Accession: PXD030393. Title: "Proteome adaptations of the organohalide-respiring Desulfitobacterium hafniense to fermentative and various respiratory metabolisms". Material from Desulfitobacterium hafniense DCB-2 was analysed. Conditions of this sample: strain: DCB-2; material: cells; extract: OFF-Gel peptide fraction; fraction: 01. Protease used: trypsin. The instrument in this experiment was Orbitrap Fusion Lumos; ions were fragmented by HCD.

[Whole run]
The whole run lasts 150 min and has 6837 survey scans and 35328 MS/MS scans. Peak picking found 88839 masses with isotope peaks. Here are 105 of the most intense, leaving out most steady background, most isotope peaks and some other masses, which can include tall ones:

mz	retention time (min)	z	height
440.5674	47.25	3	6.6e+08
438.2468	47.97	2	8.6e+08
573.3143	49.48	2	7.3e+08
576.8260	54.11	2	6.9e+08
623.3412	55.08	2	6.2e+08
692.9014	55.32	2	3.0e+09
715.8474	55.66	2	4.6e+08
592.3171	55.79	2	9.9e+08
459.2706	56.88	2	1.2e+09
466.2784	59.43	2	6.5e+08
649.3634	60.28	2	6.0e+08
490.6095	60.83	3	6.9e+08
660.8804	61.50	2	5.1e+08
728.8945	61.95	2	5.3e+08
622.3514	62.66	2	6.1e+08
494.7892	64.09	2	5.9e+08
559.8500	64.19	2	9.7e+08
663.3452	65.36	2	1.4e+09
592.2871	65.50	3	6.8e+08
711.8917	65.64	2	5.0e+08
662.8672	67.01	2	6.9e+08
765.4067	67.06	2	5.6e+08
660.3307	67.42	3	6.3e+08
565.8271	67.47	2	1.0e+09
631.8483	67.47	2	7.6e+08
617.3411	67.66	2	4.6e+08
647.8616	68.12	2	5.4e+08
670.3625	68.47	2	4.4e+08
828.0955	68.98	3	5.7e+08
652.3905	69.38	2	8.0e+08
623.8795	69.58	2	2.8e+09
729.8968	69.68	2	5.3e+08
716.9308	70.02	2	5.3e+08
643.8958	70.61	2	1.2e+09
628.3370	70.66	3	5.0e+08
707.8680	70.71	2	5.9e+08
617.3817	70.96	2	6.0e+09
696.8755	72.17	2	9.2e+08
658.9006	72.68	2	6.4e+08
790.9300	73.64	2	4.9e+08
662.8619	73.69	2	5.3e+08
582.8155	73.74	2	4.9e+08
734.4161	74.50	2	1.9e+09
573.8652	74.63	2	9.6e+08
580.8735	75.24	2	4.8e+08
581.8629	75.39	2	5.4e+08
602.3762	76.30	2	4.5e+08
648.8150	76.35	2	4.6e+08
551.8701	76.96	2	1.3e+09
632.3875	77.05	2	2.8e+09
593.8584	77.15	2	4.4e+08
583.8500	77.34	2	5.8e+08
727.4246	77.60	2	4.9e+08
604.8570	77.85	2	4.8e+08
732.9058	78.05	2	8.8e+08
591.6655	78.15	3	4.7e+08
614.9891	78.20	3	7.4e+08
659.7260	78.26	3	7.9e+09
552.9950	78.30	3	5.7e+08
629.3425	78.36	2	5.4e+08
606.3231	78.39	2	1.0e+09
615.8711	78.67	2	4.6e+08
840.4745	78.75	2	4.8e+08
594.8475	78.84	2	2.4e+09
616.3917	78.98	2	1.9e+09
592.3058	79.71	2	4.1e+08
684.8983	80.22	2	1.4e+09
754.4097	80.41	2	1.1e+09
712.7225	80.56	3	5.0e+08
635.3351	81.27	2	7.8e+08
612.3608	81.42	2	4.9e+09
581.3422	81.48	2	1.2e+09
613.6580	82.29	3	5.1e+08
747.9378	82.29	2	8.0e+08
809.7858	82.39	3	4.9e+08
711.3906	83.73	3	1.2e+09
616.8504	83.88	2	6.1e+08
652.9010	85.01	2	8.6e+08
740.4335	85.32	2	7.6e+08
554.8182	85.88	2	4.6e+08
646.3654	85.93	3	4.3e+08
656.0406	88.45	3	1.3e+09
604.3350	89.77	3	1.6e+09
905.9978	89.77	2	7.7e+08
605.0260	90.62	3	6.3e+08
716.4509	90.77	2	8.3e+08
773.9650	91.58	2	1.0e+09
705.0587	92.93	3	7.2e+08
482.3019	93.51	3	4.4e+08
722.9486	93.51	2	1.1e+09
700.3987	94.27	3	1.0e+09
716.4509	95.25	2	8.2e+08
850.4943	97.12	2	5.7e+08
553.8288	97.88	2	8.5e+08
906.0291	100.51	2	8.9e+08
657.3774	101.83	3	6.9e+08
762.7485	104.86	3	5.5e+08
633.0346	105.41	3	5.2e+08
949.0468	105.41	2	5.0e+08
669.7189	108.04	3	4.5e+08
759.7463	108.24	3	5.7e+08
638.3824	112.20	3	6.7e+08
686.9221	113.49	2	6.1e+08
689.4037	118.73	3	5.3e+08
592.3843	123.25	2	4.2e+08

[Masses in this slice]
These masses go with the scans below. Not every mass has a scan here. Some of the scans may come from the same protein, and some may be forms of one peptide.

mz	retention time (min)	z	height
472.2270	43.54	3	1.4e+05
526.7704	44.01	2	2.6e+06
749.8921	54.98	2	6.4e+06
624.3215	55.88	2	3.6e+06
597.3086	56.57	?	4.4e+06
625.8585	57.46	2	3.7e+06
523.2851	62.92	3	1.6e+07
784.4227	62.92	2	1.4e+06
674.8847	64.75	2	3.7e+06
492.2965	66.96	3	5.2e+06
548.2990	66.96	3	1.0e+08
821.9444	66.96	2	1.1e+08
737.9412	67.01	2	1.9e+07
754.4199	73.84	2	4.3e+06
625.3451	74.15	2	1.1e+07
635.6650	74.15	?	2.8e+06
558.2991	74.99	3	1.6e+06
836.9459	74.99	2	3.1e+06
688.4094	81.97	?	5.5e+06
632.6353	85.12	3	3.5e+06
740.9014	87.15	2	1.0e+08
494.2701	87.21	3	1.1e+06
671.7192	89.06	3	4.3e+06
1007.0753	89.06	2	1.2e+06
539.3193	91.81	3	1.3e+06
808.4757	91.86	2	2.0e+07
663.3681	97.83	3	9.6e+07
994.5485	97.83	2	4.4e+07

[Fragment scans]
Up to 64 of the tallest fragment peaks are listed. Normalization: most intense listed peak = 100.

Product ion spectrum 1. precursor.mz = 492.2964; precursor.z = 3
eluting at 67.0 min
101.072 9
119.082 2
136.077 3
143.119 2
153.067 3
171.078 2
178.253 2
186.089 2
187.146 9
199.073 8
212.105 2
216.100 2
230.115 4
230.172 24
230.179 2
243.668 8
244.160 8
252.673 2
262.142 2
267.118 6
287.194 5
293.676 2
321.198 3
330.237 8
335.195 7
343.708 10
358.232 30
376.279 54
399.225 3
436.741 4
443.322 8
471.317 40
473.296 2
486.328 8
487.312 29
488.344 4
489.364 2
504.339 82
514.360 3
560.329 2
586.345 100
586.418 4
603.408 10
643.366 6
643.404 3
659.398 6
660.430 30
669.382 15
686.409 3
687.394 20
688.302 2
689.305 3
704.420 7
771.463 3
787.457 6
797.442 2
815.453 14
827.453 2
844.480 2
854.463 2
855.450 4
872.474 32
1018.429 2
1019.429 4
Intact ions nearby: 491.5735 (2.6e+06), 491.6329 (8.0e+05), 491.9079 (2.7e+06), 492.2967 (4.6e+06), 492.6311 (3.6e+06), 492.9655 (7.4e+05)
Top hit: (tmt)-GALDTQGVQK(tmt) - firm
From: Small ribosomal subunit protein uS12 (rpsL, B8G1W1)
What each peak is:
* 586.345 = b4
* 504.339 = y2
* 376.279 = y1
* 471.317 = b3
* 872.474 = b7
* 358.232 = b2
* 660.430 = y4
* 487.312 = y2-NH3
* 230.172 = intact tag
* 687.394 = b5
* 669.382 = b5-H2O
* 815.453 = b6
* 603.408 = y3
* 101.072 = imm. Q
* 443.322 = a3
* 244.160 = y2-NH3 2+
* 330.237 = a2
* 486.328 = y2-H2O
* 787.457 = a6
* 659.398 = a5
* 287.194 = b1
* 855.450 = b7-NH3
* 230.115 = TQ internal
* 771.463 = y5-NH3
* 643.404 = y4-NH3
* 797.442 = b6-H2O
* 186.089 = QG internal
* 854.463 = b7-H2O
* 212.105 = TQ-H2O internal
* 844.480 = a7
* 252.673 = y2 2+

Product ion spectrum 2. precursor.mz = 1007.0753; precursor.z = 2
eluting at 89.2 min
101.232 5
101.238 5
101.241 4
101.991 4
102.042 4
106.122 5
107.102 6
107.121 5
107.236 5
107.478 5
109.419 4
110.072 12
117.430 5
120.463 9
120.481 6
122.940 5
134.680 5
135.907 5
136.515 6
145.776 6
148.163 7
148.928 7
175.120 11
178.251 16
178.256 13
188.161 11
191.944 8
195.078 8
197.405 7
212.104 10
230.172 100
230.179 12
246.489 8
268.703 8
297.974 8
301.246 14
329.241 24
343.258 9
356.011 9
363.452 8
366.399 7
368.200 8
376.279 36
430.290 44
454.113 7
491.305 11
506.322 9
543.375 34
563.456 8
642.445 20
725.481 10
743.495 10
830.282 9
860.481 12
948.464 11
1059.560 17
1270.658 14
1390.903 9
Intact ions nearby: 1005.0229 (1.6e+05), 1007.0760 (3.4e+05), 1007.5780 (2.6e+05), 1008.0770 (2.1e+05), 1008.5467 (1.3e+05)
Top hit: (tmt)-VTIVTPNPNEDLDK(tmt) - firm
From: NADH:flavin oxidoreductase/NADH oxidase (Dhaf_1659, B8FPP1)
What each peak is:
* 230.172 = intact tag
* 430.290 = b2
* 376.279 = y1
* 543.375 = b3
* 329.241 = b1
* 642.445 = b4
* 1059.560 = y7
* 1270.658 = y9
* 301.246 = a1
* 491.305 = y2
* 725.481 = b5-H2O
* 743.495 = b5

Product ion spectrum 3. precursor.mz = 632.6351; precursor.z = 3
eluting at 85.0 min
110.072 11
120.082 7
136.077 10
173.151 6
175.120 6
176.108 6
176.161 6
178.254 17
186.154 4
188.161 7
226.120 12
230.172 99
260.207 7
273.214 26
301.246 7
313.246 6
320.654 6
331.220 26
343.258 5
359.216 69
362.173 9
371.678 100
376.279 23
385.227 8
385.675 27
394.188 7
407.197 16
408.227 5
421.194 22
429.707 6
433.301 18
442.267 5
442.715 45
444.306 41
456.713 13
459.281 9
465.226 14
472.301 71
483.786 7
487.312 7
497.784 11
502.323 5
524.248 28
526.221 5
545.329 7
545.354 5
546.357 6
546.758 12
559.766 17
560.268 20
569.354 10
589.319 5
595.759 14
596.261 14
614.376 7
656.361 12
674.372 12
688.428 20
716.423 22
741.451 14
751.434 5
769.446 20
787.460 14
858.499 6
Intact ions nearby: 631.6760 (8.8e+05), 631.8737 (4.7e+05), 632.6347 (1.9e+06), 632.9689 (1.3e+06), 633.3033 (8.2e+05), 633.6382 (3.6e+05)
Top hit: none found

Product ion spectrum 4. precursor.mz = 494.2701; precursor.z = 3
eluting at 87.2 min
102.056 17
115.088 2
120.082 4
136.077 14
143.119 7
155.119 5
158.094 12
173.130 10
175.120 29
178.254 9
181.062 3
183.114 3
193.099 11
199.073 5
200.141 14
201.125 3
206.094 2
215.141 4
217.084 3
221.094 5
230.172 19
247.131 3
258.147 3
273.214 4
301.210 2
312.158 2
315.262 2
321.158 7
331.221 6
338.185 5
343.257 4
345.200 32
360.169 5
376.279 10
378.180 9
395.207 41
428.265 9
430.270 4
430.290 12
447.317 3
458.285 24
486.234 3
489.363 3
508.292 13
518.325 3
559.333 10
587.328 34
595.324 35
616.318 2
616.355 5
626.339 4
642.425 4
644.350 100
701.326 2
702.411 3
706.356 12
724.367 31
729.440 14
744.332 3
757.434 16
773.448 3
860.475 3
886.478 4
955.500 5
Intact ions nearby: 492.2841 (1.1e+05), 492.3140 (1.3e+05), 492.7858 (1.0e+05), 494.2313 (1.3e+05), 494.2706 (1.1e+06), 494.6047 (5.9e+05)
Top hit: (tmt)-DIEGIESIGYR - firm
From: Formate--tetrahydrofolate ligase 2 (fhs2, Q24ZZ8)
What each peak is:
* 644.350 = b4
* 395.207 = y3
* 595.324 = y5
* 587.328 = b3
* 345.200 = b1
* 724.367 = y6
* 175.120 = y1
* 458.285 = b2
* 230.172 = intact tag
* 102.056 = imm. E
* 757.434 = b5
* 729.440 = a5
* 136.077 = imm. Y
* 508.292 = y4
* 430.290 = a2
* 706.356 = y6-H2O
* 158.094 = y1-NH3
* 193.099 = GY-CO internal
* 173.130 = SI-CO internal
* 559.333 = a3
* 378.180 = y3-NH3
* 321.158 = y2-NH3
* 221.094 = GY internal
* 338.185 = y2
* 955.500 = b7-H2O
* 616.355 = a4
* 199.073 = ES-H2O internal
* 886.478 = b6
* 626.339 = b4-H2O
* 183.114 = SI-H2O internal
* 201.125 = SI internal
* 258.147 = SIG internal
* 217.084 = ES internal

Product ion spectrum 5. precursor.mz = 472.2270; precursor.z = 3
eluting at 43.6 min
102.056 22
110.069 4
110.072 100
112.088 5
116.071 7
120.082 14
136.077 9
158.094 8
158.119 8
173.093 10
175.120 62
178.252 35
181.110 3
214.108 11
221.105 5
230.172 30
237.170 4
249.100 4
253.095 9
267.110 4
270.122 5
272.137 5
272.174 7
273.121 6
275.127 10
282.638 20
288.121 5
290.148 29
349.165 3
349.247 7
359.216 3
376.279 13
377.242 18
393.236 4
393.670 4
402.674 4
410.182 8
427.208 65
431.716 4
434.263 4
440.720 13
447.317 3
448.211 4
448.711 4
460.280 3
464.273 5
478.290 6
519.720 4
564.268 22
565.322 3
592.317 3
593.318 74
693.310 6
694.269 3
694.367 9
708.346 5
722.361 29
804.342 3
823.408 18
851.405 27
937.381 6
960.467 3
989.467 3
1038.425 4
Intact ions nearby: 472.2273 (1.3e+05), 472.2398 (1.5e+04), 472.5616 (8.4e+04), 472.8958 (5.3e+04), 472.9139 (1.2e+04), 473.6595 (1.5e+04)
Top hit: (tmt)-FTDEEHHDR - firm
From: Cytochrome b561 bacterial/Ni-hydrogenase domain-containing protein (Dhaf_4395, B8FVJ8)
What each peak is:
* 110.072 = imm. H
* 593.318 = b3
* 427.208 = y3
* 175.120 = y1
* 230.172 = intact tag
* 722.361 = b4
* 290.148 = y2
* 851.405 = b5
* 564.268 = y4
* 102.056 = imm. E
* 282.638 = y4 2+
* 377.242 = b1
* 823.408 = a5
* 120.082 = imm. F
* 214.108 = y3 2+
* 275.127 = HH internal
* 694.367 = a4
* 253.095 = HD internal
* 410.182 = y3-NH3
* 158.094 = y1-NH3
* 349.247 = a1
* 478.290 = b2
* 937.381 = y7
* 273.121 = y2-NH3
* 693.310 = y5
* 112.088 = imm. R-NH3
* 272.137 = y2-H2O
* 519.720 = y8 2+
* 267.110 = EH internal
* 402.674 = y6-H2O 2+
* 1038.425 = y8
* 249.100 = EH-H2O internal
* 565.322 = a3
* 460.280 = b2-H2O
* 804.342 = y6-H2O

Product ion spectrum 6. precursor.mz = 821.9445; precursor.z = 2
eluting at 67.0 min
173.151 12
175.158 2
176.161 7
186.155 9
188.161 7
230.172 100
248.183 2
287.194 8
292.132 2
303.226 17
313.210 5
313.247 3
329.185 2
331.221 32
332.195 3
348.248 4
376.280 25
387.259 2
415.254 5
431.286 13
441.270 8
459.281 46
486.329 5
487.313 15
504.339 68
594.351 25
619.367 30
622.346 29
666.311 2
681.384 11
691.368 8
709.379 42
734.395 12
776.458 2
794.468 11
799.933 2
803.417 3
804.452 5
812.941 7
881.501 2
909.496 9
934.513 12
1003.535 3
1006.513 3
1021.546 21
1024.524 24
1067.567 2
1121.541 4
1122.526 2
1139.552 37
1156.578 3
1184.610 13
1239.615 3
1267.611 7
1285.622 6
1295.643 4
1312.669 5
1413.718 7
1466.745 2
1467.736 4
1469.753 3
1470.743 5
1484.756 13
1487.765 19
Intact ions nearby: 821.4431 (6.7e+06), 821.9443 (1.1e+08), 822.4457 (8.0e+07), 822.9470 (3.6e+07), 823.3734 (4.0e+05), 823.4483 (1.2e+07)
Top hit: (tmt)-TQYSLSDDQK(tmt) - firm
From: Formate--tetrahydrofolate ligase 2 (fhs2, Q24ZZ8)
What each peak is:
* 230.172 = intact tag
* 504.339 = y2
* 459.281 = b2
* 709.379 = b4
* 1139.552 = b8
* 331.221 = b1
* 619.367 = y3
* 622.346 = b3
* 376.280 = y1
* 594.351 = a3
* 1024.524 = b7
* 1021.546 = y7
* 303.226 = a1
* 487.313 = y2-NH3
* 431.286 = a2
* 1184.610 = y8
* 934.513 = y6
* 734.395 = y4
* 681.384 = a4
* 909.496 = b6
* 691.368 = b4-H2O
* 441.270 = b2-H2O
* 812.941 = precursor-H2O 2+
* 1267.611 = b9
* 486.329 = y2-H2O
* 1312.669 = y9
* 804.452 = b5-H2O
* 1295.643 = y9-NH3
* 1121.541 = b8-H2O
* 1006.513 = b7-H2O
* 803.417 = y5-H2O
* 1003.535 = y7-H2O
* 1239.615 = a9
* 881.501 = a6
* 292.132 = QY internal
* 1122.526 = b8-NH3

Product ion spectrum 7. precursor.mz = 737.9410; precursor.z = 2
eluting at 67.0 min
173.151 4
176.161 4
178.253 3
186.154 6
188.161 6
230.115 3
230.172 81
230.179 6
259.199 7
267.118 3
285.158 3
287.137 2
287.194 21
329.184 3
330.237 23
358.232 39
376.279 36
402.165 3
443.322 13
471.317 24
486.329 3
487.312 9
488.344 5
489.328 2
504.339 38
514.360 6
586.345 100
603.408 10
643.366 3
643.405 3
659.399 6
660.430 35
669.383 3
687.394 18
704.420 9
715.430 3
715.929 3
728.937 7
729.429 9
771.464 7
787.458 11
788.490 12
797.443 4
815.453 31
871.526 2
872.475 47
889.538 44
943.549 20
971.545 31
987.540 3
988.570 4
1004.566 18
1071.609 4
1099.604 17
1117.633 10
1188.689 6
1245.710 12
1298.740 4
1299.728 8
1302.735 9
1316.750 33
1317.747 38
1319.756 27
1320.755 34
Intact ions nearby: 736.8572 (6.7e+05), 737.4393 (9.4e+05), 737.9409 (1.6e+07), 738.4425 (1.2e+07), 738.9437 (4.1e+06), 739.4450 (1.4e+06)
Same neutral mass as scan 1, at another charge and at about the same time. The peaks in common include scan 1's b4, b5, b6, b7, y1, y2, y3 and y4.
Top hit: (tmt)-GALDTQGVQK(tmt) - firm
From: Small ribosomal subunit protein uS12 (rpsL, B8G1W1)
What each peak is:
* 586.345 = b4
* 230.172 = intact tag
* 872.475 = b7
* 889.538 = y6
* 358.232 = b2
* 504.339 = y2
* 376.279 = y1
* 660.430 = y4
* 971.545 = b8
* 815.453 = b6
* 471.317 = b3
* 330.237 = a2
* 287.194 = b1
* 943.549 = a8
* 687.394 = b5
* 1004.566 = y7
* 1099.604 = b9
* 443.322 = a3
* 788.490 = y5
* 787.458 = a6
* 603.408 = y3
* 729.429 = precursor-NH3 2+
* 487.312 = y2-NH3
* 728.937 = precursor-H2O 2+
* 771.464 = y5-NH3
* 259.199 = a1
* 659.399 = a5
* 1188.689 = y9
* 1071.609 = a9
* 797.443 = b6-H2O
* 669.383 = b5-H2O
* 643.405 = y4-NH3
* 486.329 = y2-H2O
* 402.165 = DTQG internal
* 230.115 = TQ internal
* 987.540 = y7-NH3
* 285.158 = QGV internal
* 871.526 = y6-H2O
* 287.137 = TQG internal

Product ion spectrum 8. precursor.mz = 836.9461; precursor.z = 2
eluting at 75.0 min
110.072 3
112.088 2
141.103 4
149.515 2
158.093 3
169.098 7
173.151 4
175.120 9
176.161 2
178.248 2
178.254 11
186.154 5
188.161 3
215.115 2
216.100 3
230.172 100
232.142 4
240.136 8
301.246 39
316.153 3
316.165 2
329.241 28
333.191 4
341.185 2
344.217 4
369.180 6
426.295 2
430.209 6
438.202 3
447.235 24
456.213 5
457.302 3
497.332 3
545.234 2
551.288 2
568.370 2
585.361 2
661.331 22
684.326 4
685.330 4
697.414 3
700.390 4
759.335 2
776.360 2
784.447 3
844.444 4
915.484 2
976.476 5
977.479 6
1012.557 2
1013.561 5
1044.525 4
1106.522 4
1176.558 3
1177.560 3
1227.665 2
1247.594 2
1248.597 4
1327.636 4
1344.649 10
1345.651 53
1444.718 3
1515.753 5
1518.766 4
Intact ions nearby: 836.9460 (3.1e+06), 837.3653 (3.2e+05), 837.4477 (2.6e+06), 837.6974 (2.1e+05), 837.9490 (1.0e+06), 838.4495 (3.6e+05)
Top hit: (tmt)-VPAAESIDVDNTGR - firm
From: Formate--tetrahydrofolate ligase 2 (fhs2, Q24ZZ8)
What each peak is:
* 230.172 = intact tag
* 301.246 = a1
* 329.241 = b1
* 447.235 = y4
* 661.331 = y6
* 1344.649 = y13
* 175.120 = y1
* 240.136 = PAA internal
* 430.209 = y4-NH3
* 369.180 = PAAE internal
* 977.479 = y9 13C
* 976.476 = y9
* 456.213 = PAAES internal
* 232.142 = y2
* 333.191 = y3
* 1177.560 = y11 13C
* 697.414 = b5
* 497.332 = b3
* 158.093 = y1-NH3
* 784.447 = b6
* 1176.558 = y11
* 316.153 = SID internal
* 316.165 = y3-NH3
* 776.360 = y7
* 112.088 = imm. R-NH3
* 759.335 = y7-NH3
* 568.370 = b4
* 1247.594 = y12
* 215.115 = y2-NH3
* 1012.557 = b8
* 545.234 = y5-NH3
* 426.295 = b2

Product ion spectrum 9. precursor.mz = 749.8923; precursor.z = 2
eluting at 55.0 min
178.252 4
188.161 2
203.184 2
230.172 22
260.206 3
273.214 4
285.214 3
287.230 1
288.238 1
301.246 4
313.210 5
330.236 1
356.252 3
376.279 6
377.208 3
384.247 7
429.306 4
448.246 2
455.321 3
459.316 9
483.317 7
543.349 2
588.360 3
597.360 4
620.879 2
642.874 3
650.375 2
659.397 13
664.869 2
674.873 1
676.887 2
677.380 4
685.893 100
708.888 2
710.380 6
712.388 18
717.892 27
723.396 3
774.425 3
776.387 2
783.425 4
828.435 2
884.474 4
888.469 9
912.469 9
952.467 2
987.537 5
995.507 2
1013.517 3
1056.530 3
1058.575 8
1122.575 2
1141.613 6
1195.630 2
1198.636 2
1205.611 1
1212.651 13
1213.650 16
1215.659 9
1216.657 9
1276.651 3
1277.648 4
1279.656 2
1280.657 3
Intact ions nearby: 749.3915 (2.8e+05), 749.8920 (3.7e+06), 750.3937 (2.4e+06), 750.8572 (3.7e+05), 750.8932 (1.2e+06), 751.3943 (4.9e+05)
Top hit: unidentified

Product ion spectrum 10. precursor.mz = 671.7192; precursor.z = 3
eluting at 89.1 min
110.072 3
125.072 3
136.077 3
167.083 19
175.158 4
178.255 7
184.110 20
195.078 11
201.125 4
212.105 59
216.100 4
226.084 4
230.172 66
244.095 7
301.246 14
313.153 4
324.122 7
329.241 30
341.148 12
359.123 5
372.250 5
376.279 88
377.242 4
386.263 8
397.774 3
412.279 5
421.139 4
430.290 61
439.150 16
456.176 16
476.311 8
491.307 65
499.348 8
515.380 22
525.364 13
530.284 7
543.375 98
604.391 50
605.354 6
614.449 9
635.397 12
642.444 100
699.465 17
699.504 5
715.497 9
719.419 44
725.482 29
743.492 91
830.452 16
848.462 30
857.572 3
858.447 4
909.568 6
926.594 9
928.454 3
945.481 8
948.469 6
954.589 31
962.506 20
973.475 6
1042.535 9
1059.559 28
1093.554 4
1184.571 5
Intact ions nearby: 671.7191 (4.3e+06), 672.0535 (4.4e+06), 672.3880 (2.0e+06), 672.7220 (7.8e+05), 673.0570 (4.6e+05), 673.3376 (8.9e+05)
The same neutral mass as scan 2, in a different charge state and at about the same time. Recurring here: scan 2's b1, b2, b3, b4, b5, y1, y2 and y7.
Top hit: (tmt)-VTIVTPNPNEDLDK(tmt) - firm
From: NADH:flavin oxidoreductase/NADH oxidase (Dhaf_1659, B8FPP1)
What each peak is:
* 642.444 = b4
* 543.375 = b3
* 743.492 = b5
* 376.279 = y1
* 230.172 = intact tag
* 491.307 = y2
* 430.290 = b2
* 212.105 = PN internal
* 604.391 = y3
* 719.419 = y4
* 954.589 = b7
* 329.241 = b1
* 848.462 = y5
* 725.482 = b5-H2O
* 1059.559 = y7
* 515.380 = a3
* 184.110 = PN-CO internal
* 962.506 = y6
* 456.176 = PNED internal
* 830.452 = y5-H2O
* 301.246 = a1
* 525.364 = b3-H2O
* 341.148 = PNE internal
* 614.449 = a4
* 926.594 = a7
* 715.497 = a5
* 1042.535 = y7-NH3
* 945.481 = y6-NH3
* 530.284 = y7 2+
* 244.095 = NE internal
* 412.279 = b2-H2O
* 359.123 = NED internal
* 201.125 = VT internal
* 313.153 = TPN internal
* 226.084 = NE-H2O internal
* 216.100 = NE-CO internal

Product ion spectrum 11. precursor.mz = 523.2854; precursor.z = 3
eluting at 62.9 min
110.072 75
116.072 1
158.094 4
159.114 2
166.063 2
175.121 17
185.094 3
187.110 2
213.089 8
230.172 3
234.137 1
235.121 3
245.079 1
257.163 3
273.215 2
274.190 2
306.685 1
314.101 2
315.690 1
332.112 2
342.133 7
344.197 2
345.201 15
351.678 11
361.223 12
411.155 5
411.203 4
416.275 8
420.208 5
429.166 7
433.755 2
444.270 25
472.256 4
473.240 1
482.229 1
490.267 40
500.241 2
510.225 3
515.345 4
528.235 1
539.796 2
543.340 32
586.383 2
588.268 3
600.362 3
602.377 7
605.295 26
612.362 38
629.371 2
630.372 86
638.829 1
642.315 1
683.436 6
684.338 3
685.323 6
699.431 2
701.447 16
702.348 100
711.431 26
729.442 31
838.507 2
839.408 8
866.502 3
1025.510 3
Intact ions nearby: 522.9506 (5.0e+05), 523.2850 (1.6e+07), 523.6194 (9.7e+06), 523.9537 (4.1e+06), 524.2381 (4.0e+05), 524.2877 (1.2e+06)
Top hit: (tmt)-DVVSVHPDESVR - firm
From: Putative signal transduction protein with CBS domains (Dhaf_2578, B8FV96)
What each peak is:
* 702.348 = y6
* 630.372 = b4
* 110.072 = imm. H
* 490.267 = y4
* 612.362 = b4-H2O
* 543.340 = b3
* 729.442 = b5
* 605.295 = y5
* 711.431 = b5-H2O
* 444.270 = b2
* 175.121 = y1
* 701.447 = a5
* 345.201 = b1
* 361.223 = y3
* 351.678 = y6 2+
* 416.275 = a2
* 213.089 = PD internal
* 839.408 = y7
* 342.133 = PDE internal
* 602.377 = a4
* 429.166 = PDES internal
* 685.323 = y6-NH3
* 420.208 = y7 2+
* 158.094 = y1-NH3
* 472.256 = y4-H2O
* 515.345 = a3
* 411.203 = y7-H2O 2+
* 230.172 = intact tag
* 588.268 = y5-NH3
* 185.094 = PD-CO internal
* 866.502 = b6
* 257.163 = y2-NH3
* 1025.510 = y9
* 235.121 = HP internal
* 684.338 = y6-H2O
* 344.197 = y3-NH3
* 332.112 = DES internal
* 433.755 = b6 2+
* 274.190 = y2
* 314.101 = DES-H2O internal
* 159.114 = VS-CO internal
* 187.110 = VS internal
* 838.507 = a6
* 539.796 = b8 2+
* 528.235 = PDESV internal
* 638.829 = b10-H2O 2+
* 245.079 = DE internal
* 473.240 = y4-NH3

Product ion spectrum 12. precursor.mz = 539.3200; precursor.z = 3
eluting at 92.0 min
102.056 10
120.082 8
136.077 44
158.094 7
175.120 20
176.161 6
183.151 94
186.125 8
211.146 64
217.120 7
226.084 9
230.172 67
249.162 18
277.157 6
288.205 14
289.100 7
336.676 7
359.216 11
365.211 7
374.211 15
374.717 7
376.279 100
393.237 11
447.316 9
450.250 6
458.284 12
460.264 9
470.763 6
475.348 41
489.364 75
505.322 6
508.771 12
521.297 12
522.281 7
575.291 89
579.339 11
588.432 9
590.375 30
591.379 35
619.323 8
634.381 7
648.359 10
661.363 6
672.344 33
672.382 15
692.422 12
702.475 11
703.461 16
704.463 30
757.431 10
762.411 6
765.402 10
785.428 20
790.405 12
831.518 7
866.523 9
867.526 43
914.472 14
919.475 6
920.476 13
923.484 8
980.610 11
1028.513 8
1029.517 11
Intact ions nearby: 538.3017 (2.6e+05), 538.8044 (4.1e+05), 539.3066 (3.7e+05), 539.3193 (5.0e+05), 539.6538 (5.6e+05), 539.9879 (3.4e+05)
Top hit: (tmt)-ETDPIENVLK(tmt) - firm
From: Putative signal transduction protein with CBS domains (Dhaf_2578, B8FV96)
What each peak is:
* 376.279 = y1
* 575.291 = b3
* 489.364 = y2
* 230.172 = intact tag
* 672.344 = b4
* 785.428 = b5
* 914.472 = b6
* 702.475 = y4
* 359.216 = b1
* 757.431 = a5
* 102.056 = imm. E
* 588.432 = y3
* 460.264 = b2
* 1028.513 = b7
* 831.518 = y5

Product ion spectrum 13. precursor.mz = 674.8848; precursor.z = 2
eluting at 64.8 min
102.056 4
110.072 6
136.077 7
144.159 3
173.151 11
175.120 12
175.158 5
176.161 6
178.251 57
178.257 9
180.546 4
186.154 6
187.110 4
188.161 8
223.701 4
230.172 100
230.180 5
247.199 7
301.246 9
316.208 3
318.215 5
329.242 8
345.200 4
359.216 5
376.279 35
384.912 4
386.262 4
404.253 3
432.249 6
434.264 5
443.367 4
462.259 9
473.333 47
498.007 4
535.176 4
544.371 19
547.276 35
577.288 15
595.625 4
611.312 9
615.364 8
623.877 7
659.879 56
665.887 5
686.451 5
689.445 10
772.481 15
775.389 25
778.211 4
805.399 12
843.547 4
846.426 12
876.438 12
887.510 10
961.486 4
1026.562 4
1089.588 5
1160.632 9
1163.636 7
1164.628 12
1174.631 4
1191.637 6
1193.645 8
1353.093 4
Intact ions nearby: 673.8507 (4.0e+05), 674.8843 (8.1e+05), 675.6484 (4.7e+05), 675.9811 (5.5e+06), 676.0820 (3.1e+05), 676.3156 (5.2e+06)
Top hit: unidentified

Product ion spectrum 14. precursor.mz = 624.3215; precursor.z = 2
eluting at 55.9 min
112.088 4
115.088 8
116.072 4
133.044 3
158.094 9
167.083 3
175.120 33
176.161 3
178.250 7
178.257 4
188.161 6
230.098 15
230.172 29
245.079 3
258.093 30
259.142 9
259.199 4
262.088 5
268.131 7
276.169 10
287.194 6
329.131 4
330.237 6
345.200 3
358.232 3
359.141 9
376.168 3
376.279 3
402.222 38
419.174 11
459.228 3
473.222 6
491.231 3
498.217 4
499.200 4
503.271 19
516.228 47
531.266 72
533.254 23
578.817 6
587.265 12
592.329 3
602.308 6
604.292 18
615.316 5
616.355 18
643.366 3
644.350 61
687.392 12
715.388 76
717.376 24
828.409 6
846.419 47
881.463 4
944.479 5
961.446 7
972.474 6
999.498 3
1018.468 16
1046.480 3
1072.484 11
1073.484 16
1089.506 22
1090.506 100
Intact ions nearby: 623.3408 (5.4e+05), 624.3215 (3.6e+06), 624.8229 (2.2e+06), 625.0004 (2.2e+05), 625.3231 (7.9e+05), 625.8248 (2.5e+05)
Top hit: (tmt)-GDEIAPC(cam)TR - firm
From: NADH:flavin oxidoreductase/NADH oxidase (Dhaf_1659, B8FPP1)
What each peak is:
* 715.388 = b5
* 531.266 = b3
* 644.350 = b4
* 516.228 = y4-NH3
* 846.419 = y7
* 402.222 = b2
* 175.120 = y1
* 258.093 = PC(cam) internal
* 230.172 = intact tag
* 717.376 = y6
* 533.254 = y4
* 503.271 = a3
* 616.355 = a4
* 604.292 = y5
* 230.098 = PC(cam)-CO internal
* 687.392 = a5
* 587.265 = y5-NH3
* 419.174 = y3-NH3
* 276.169 = y2
* 158.094 = y1-NH3
* 359.141 = PC(cam)T internal
* 259.142 = y2-NH3
* 961.446 = y8
* 972.474 = b7
* 287.194 = b1
* 828.409 = y7-H2O
* 615.316 = precursor-H2O 2+
* 262.088 = C(cam)T internal
* 944.479 = a7
* 112.088 = imm. R-NH3
* 259.199 = a1
* 329.131 = APC(cam) internal
* 133.044 = imm. C(cam)
* 245.079 = DE internal

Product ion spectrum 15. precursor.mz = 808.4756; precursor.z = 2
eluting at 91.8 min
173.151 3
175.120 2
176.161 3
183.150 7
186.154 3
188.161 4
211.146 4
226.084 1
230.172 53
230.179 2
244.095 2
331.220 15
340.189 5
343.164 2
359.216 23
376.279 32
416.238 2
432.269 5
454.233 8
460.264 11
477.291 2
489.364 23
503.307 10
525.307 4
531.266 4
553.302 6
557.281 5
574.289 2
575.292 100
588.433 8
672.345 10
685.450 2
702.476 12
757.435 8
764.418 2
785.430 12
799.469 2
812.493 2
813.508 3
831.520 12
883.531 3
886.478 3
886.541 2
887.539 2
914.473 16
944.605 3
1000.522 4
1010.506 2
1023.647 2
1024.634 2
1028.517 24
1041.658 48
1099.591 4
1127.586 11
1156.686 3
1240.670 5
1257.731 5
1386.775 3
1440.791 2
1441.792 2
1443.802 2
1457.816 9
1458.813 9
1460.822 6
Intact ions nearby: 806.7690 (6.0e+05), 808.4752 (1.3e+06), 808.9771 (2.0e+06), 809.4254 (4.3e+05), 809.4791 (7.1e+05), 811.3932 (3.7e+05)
The same neutral mass as scan 12, at another charge and at about the same time. The peaks in common include scan 12's b5, b6, b7, y1, y2, y3, y4 and y5.
Top hit: (tmt)-ETDPIENVLK(tmt) - firm
From: Putative signal transduction protein with CBS domains (Dhaf_2578, B8FV96)
What each peak is:
* 575.292 = b3
* 230.172 = intact tag
* 1041.658 = y7
* 376.279 = y1
* 1028.517 = b7
* 489.364 = y2
* 359.216 = b1
* 914.473 = b6
* 331.220 = a1
* 702.476 = y4
* 831.520 = y5
* 785.430 = b5
* 460.264 = b2
* 1127.586 = b8
* 672.345 = b4
* 588.433 = y3
* 454.233 = PIEN internal
* 757.435 = a5
* 183.150 = PI-CO internal
* 553.302 = PIENV internal
* 1240.670 = b9
* 432.269 = a2
* 340.189 = PIE internal
* 557.281 = b3-H2O
* 1257.731 = y9
* 1099.591 = a8
* 1000.522 = a7
* 211.146 = PI internal
* 1156.686 = y8
* 944.605 = y6
* 813.508 = y5-H2O
* 886.478 = a6
* 1023.647 = y7-H2O
* 1024.634 = y7-NH3
* 799.469 = precursor-H2O 2+
* 244.095 = EN internal
* 343.164 = ENV internal
* 685.450 = y4-NH3
* 1010.506 = b7-H2O
* 226.084 = EN-H2O internal

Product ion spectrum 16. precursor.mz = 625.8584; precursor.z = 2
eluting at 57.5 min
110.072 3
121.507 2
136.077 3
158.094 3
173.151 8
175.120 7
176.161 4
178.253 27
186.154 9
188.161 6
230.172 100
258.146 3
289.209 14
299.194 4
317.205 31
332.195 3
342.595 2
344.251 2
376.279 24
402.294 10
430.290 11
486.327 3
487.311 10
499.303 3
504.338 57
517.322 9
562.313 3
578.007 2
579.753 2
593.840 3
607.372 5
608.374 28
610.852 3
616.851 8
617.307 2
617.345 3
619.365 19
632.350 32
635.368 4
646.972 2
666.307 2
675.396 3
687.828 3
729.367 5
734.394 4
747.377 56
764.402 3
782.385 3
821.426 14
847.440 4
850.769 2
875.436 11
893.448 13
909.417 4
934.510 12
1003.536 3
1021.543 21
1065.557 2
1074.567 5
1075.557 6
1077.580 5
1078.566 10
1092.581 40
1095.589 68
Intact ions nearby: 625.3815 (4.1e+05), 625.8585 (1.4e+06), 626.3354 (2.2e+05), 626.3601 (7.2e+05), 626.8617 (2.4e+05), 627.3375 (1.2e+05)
Relative to scan 6, the neutral mass is about 392.17 Da lighter. Shared peaks include that scan's y1, y2, y3, y4 and y6. Shifted by that mass: scan 6's b4 to 317.205 (b1 here), b6 to 517.322 (b3 here), b7 to 632.350 (b4 here), b8 to 747.377 (b5 here), b9 to 875.436 (b6 here).
Top hit: (tmt)-SLSDDQK(tmt) - firm
From: Formate--tetrahydrofolate ligase 2 (fhs2, Q24ZZ8)
What each peak is:
* 230.172 = intact tag
* 504.338 = y2
* 747.377 = b5
* 632.350 = b4
* 317.205 = b1
* 376.279 = y1
* 619.365 = y3
* 821.426 = y5
* 289.209 = a1
* 934.510 = y6
* 875.436 = b6
* 430.290 = b2
* 487.311 = y2-NH3
* 402.294 = a2
* 517.322 = b3
* 616.851 = precursor-H2O 2+
* 729.367 = b5-H2O
* 734.394 = y4
* 847.440 = a6
* 486.327 = y2-H2O
* 617.345 = precursor-NH3 2+

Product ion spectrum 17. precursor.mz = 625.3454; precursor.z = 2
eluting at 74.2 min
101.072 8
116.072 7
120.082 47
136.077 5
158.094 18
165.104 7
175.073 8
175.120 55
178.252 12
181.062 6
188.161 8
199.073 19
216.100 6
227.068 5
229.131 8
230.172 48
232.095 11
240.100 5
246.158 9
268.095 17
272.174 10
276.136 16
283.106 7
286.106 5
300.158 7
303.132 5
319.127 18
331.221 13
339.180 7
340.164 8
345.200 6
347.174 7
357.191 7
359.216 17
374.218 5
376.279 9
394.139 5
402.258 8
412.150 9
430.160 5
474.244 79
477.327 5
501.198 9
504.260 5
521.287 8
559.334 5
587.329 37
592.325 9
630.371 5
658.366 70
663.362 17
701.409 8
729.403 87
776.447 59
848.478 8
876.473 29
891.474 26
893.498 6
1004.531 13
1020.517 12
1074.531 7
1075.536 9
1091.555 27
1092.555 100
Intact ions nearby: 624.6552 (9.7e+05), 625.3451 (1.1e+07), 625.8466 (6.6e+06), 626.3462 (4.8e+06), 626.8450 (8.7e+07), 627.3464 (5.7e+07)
Top hit: (tmt)-EDIAAFQAR - firm
From: NADH:flavin oxidoreductase/NADH oxidase (Dhaf_1659, B8FPP1)
What each peak is:
* 729.403 = b5
* 474.244 = b2
* 658.366 = b4
* 776.447 = y7
* 175.120 = y1
* 230.172 = intact tag
* 120.082 = imm. F
* 587.329 = b3
* 876.473 = b6
* 891.474 = y8
* 158.094 = y1-NH3
* 663.362 = y6
* 359.216 = b1
* 276.136 = FQ internal
* 331.221 = a1
* 1004.531 = b7
* 246.158 = y2
* 592.325 = y5
* 701.409 = a5
* 848.478 = a6
* 229.131 = y2-NH3
* 521.287 = y4
* 101.072 = imm. Q
* 357.191 = y3-NH3
* 347.174 = AFQ internal
* 300.158 = DIA internal
* 504.260 = y4-NH3
* 374.218 = y3
* 630.371 = a4
* 559.334 = a3

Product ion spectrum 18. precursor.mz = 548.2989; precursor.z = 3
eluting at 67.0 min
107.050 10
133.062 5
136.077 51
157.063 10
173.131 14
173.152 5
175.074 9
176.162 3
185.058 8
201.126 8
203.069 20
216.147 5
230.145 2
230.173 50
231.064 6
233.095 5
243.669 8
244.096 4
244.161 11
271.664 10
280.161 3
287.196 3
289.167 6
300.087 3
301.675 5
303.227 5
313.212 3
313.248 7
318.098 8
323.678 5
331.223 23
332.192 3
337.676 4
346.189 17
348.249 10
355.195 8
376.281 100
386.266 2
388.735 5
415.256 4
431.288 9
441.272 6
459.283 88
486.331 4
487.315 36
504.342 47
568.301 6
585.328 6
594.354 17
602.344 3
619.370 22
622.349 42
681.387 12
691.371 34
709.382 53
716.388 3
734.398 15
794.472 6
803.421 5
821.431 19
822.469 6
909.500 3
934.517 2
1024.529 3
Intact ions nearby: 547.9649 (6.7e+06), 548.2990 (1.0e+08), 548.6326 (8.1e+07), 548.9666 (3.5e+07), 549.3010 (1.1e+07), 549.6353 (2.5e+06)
The same neutral mass as scan 6, in a different charge state and at about the same time. The peaks in common include scan 6's b4, b6, b7, y1, y2, y3, y4 and y6.
Top hit: (tmt)-TQYSLSDDQK(tmt) - firm
From: Formate--tetrahydrofolate ligase 2 (fhs2, Q24ZZ8)
What each peak is:
* 376.281 = y1
* 459.283 = b2
* 709.382 = b4
* 136.077 = imm. Y
* 230.173 = intact tag
* 504.342 = y2
* 622.349 = b3
* 487.315 = y2-NH3
* 691.371 = b4-H2O
* 331.223 = b1
* 619.370 = y3
* 203.069 = SD internal
* 821.431 = y5
* 594.354 = a3
* 734.398 = y4
* 173.131 = SL-CO internal
* 681.387 = a4
* 244.161 = y2-NH3 2+
* 175.074 = SD-CO internal
* 431.288 = a2
* 318.098 = SDD internal
* 185.058 = SD-H2O internal
* 201.126 = SL internal
* 794.472 = a5
* 822.469 = b5
* 231.064 = DD internal
* 441.272 = b2-H2O
* 803.421 = y5-H2O
* 303.227 = a1
* 301.675 = y3-NH3 2+
* 244.096 = DQ internal
* 486.331 = y2-H2O
* 716.388 = y4-H2O
* 300.087 = SDD-H2O internal
* 602.344 = y3-NH3
* 909.500 = b6
* 1024.529 = b7
* 934.517 = y6

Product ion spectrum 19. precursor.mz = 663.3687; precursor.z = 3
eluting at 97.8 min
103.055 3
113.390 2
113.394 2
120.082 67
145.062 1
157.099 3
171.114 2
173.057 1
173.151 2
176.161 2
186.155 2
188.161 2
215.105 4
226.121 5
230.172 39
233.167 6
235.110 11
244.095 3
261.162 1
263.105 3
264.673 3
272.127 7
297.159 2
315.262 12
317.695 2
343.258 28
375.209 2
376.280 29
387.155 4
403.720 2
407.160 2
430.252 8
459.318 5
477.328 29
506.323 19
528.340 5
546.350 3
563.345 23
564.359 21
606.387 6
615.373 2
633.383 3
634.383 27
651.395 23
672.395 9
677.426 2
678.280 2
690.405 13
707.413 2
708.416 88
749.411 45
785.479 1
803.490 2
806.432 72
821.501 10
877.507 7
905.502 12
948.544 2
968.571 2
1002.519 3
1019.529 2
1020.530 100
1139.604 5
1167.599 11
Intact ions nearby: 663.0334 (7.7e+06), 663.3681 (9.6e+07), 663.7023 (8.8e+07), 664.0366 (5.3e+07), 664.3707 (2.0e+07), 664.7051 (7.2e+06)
Top hit: (tmt)-IYGADGVDFIGSSTK(tmt) - firm
From: Formate--tetrahydrofolate ligase 2 (fhs2, Q24ZZ8)
What each peak is:
* 1020.530 = b8
* 708.416 = y5
* 806.432 = b6
* 120.082 = imm. F
* 749.411 = b5
* 230.172 = intact tag
* 376.280 = y1
* 477.328 = y2
* 343.258 = b1
* 634.383 = b4
* 563.345 = b3
* 651.395 = y4
* 564.359 = y3
* 506.323 = b2
* 690.405 = y5-H2O
* 905.502 = b7
* 315.262 = a1
* 1167.599 = b9
* 235.110 = DF-CO internal
* 821.501 = y6
* 877.507 = a7
* 272.127 = DGV internal
* 606.387 = a4
* 233.167 = FI-CO internal
* 1139.604 = a9
* 459.318 = y2-H2O
* 387.155 = DGVD internal
* 215.105 = VD internal
* 1002.519 = b8-H2O
* 263.105 = DF internal
* 157.099 = GV internal
* 546.350 = y3-H2O
* 633.383 = y4-H2O
* 244.095 = GAD internal
* 407.160 = YGAD internal
* 171.114 = IG internal
* 803.490 = y6-H2O
* 968.571 = y7
* 173.057 = DG internal
* 261.162 = FI internal
* 145.062 = GS internal

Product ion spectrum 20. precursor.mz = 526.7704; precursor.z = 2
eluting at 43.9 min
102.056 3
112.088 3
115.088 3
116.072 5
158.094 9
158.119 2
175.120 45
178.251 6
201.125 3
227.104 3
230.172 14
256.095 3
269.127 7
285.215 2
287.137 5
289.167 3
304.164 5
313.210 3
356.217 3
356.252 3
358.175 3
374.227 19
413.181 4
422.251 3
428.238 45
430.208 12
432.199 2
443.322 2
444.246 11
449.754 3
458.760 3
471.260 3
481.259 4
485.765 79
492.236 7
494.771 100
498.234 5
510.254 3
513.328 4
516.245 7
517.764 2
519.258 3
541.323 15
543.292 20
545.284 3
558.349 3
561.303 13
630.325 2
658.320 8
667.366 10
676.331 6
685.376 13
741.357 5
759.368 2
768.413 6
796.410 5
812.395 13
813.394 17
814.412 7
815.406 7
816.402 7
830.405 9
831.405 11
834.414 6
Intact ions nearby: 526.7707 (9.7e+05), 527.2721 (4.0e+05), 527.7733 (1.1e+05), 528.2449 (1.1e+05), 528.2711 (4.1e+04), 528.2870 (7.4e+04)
Top hit: (tmt)-M(ox)TVDGER - tentative
From: Electron transfer flavoprotein small subunit (DSY4304, Q24PE9), if the peptide is right
What each peak is:
* 494.771 = precursor-CH4SO 2+
* 175.120 = y1
* 230.172 = intact tag
* 685.376 = b5-CH4SO
* 158.094 = y1-NH3
* 658.320 = y6-H2O
* 814.412 = b6-CH4SO
* 676.331 = y6
* 304.164 = y2
* 287.137 = y2-NH3
* 112.088 = imm. R-NH3
* 102.056 = imm. E
* 517.764 = precursor-H2O 2+

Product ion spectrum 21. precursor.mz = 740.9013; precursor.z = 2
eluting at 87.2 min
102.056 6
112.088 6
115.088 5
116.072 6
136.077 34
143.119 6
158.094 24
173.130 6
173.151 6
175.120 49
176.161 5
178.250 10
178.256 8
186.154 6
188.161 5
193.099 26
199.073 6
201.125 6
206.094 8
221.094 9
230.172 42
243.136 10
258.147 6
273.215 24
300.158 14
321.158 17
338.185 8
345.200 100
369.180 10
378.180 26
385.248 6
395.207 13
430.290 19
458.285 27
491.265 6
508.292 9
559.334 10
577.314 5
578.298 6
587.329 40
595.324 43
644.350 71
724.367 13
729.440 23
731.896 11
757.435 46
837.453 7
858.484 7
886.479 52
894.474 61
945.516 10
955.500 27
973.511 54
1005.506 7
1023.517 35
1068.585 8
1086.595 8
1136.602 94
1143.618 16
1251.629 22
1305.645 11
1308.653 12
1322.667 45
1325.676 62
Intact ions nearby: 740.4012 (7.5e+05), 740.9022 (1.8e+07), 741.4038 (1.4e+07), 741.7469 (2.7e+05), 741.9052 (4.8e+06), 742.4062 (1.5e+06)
The same neutral mass as scan 4, in a different charge state and at about the same time. Shared peaks include that scan's b5, b6, y1, y2, y3, y4, y5 and y6.
Top hit: (tmt)-DIEGIESIGYR - firm
From: Formate--tetrahydrofolate ligase 2 (fhs2, Q24ZZ8)
What each peak is:
* 345.200 = b1
* 1136.602 = y10
* 644.350 = b4
* 894.474 = y8
* 973.511 = b7
* 886.479 = b6
* 175.120 = y1
* 757.435 = b5
* 595.324 = y5
* 230.172 = intact tag
* 587.329 = b3
* 1023.517 = y9
* 136.077 = imm. Y
* 955.500 = b7-H2O
* 458.285 = b2
* 193.099 = GY-CO internal
* 378.180 = y3-NH3
* 158.094 = y1-NH3
* 729.440 = a5
* 430.290 = a2
* 321.158 = y2-NH3
* 1143.618 = b9
* 300.158 = IEG internal
* 395.207 = y3
* 724.367 = y6
* 731.896 = precursor-H2O 2+
* 559.334 = a3
* 945.516 = a7
* 243.136 = IE internal
* 221.094 = GY internal
* 508.292 = y4
* 1068.585 = b8-H2O
* 1086.595 = b8
* 338.185 = y2
* 858.484 = a6
* 1005.506 = y9-H2O
* 837.453 = y7
* 102.056 = imm. E
* 491.265 = y4-NH3
* 201.125 = SI internal
* 173.130 = SI-CO internal
* 258.147 = SIG internal
* 578.298 = y5-NH3
* 112.088 = imm. R-NH3
* 577.314 = y5-H2O

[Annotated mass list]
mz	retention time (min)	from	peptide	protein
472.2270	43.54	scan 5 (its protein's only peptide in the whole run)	(tmt)-FTDEEHHDR	Cytochrome b561 bacterial/Ni-hydrogenase domain-containing protein (B8FVJ8) (rests on one peptide)
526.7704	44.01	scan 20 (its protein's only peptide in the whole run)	(tmt)-M(ox)TVDGER (only a guess)	Electron transfer flavoprotein small subunit (Q24PE9), if the peptide is right (rests on one peptide)
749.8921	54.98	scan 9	unassigned	-
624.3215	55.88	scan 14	(tmt)-GDEIAPC(cam)TR	NADH:flavin oxidoreductase/NADH oxidase (B8FPP1)
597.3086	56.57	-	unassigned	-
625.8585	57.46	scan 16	(tmt)-SLSDDQK(tmt)	fhs2
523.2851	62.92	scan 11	(tmt)-DVVSVHPDESVR	Putative signal transduction protein with CBS domains (B8FV96)
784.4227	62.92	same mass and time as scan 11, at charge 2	(tmt)-DVVSVHPDESVR	Putative signal transduction protein with CBS domains (B8FV96)
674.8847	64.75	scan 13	unassigned	-
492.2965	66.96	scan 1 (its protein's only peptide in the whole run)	(tmt)-GALDTQGVQK(tmt)	rpsL (rests on one peptide)
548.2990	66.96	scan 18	(tmt)-TQYSLSDDQK(tmt)	fhs2
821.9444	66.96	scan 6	(tmt)-TQYSLSDDQK(tmt)	fhs2
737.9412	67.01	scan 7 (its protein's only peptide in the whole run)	(tmt)-GALDTQGVQK(tmt)	rpsL (rests on one peptide)
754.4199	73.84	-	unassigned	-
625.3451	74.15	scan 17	(tmt)-EDIAAFQAR	NADH:flavin oxidoreductase/NADH oxidase (B8FPP1)
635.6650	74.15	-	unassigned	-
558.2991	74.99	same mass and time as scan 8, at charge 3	(tmt)-VPAAESIDVDNTGR	fhs2
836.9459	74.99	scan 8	(tmt)-VPAAESIDVDNTGR	fhs2
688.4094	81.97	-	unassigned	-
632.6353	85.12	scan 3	unassigned	-
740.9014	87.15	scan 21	(tmt)-DIEGIESIGYR	fhs2
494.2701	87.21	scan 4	(tmt)-DIEGIESIGYR	fhs2
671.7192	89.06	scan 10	(tmt)-VTIVTPNPNEDLDK(tmt)	NADH:flavin oxidoreductase/NADH oxidase (B8FPP1)
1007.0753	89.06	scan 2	(tmt)-VTIVTPNPNEDLDK(tmt)	NADH:flavin oxidoreductase/NADH oxidase (B8FPP1)
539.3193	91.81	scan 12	(tmt)-ETDPIENVLK(tmt)	Putative signal transduction protein with CBS domains (B8FV96)
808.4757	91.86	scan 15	(tmt)-ETDPIENVLK(tmt)	Putative signal transduction protein with CBS domains (B8FV96)
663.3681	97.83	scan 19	(tmt)-IYGADGVDFIGSSTK(tmt)	fhs2
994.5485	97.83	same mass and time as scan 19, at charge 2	(tmt)-IYGADGVDFIGSSTK(tmt)	fhs2

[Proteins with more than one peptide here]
- Scans 2, 10, 14 and 17: 3 peptides of NADH:flavin oxidoreductase/NADH oxidase (Dhaf_1659, B8FPP1). These scans cover residues 187-195, 437-445 and 636-649 of its 748 residues.
- Scans 4, 6, 8, 16, 18, 19 and 21: 5 peptides of Formate--tetrahydrofolate ligase 2 (fhs2, Q24ZZ8). These scans cover residues 457-482, 491-500 and 540-553 of its 558 residues.
- Scans 11, 12 and 15: 2 peptides of Putative signal transduction protein with CBS domains (Dhaf_2578, B8FV96). These scans cover residues 16-25 and 75-86 of its 124 residues.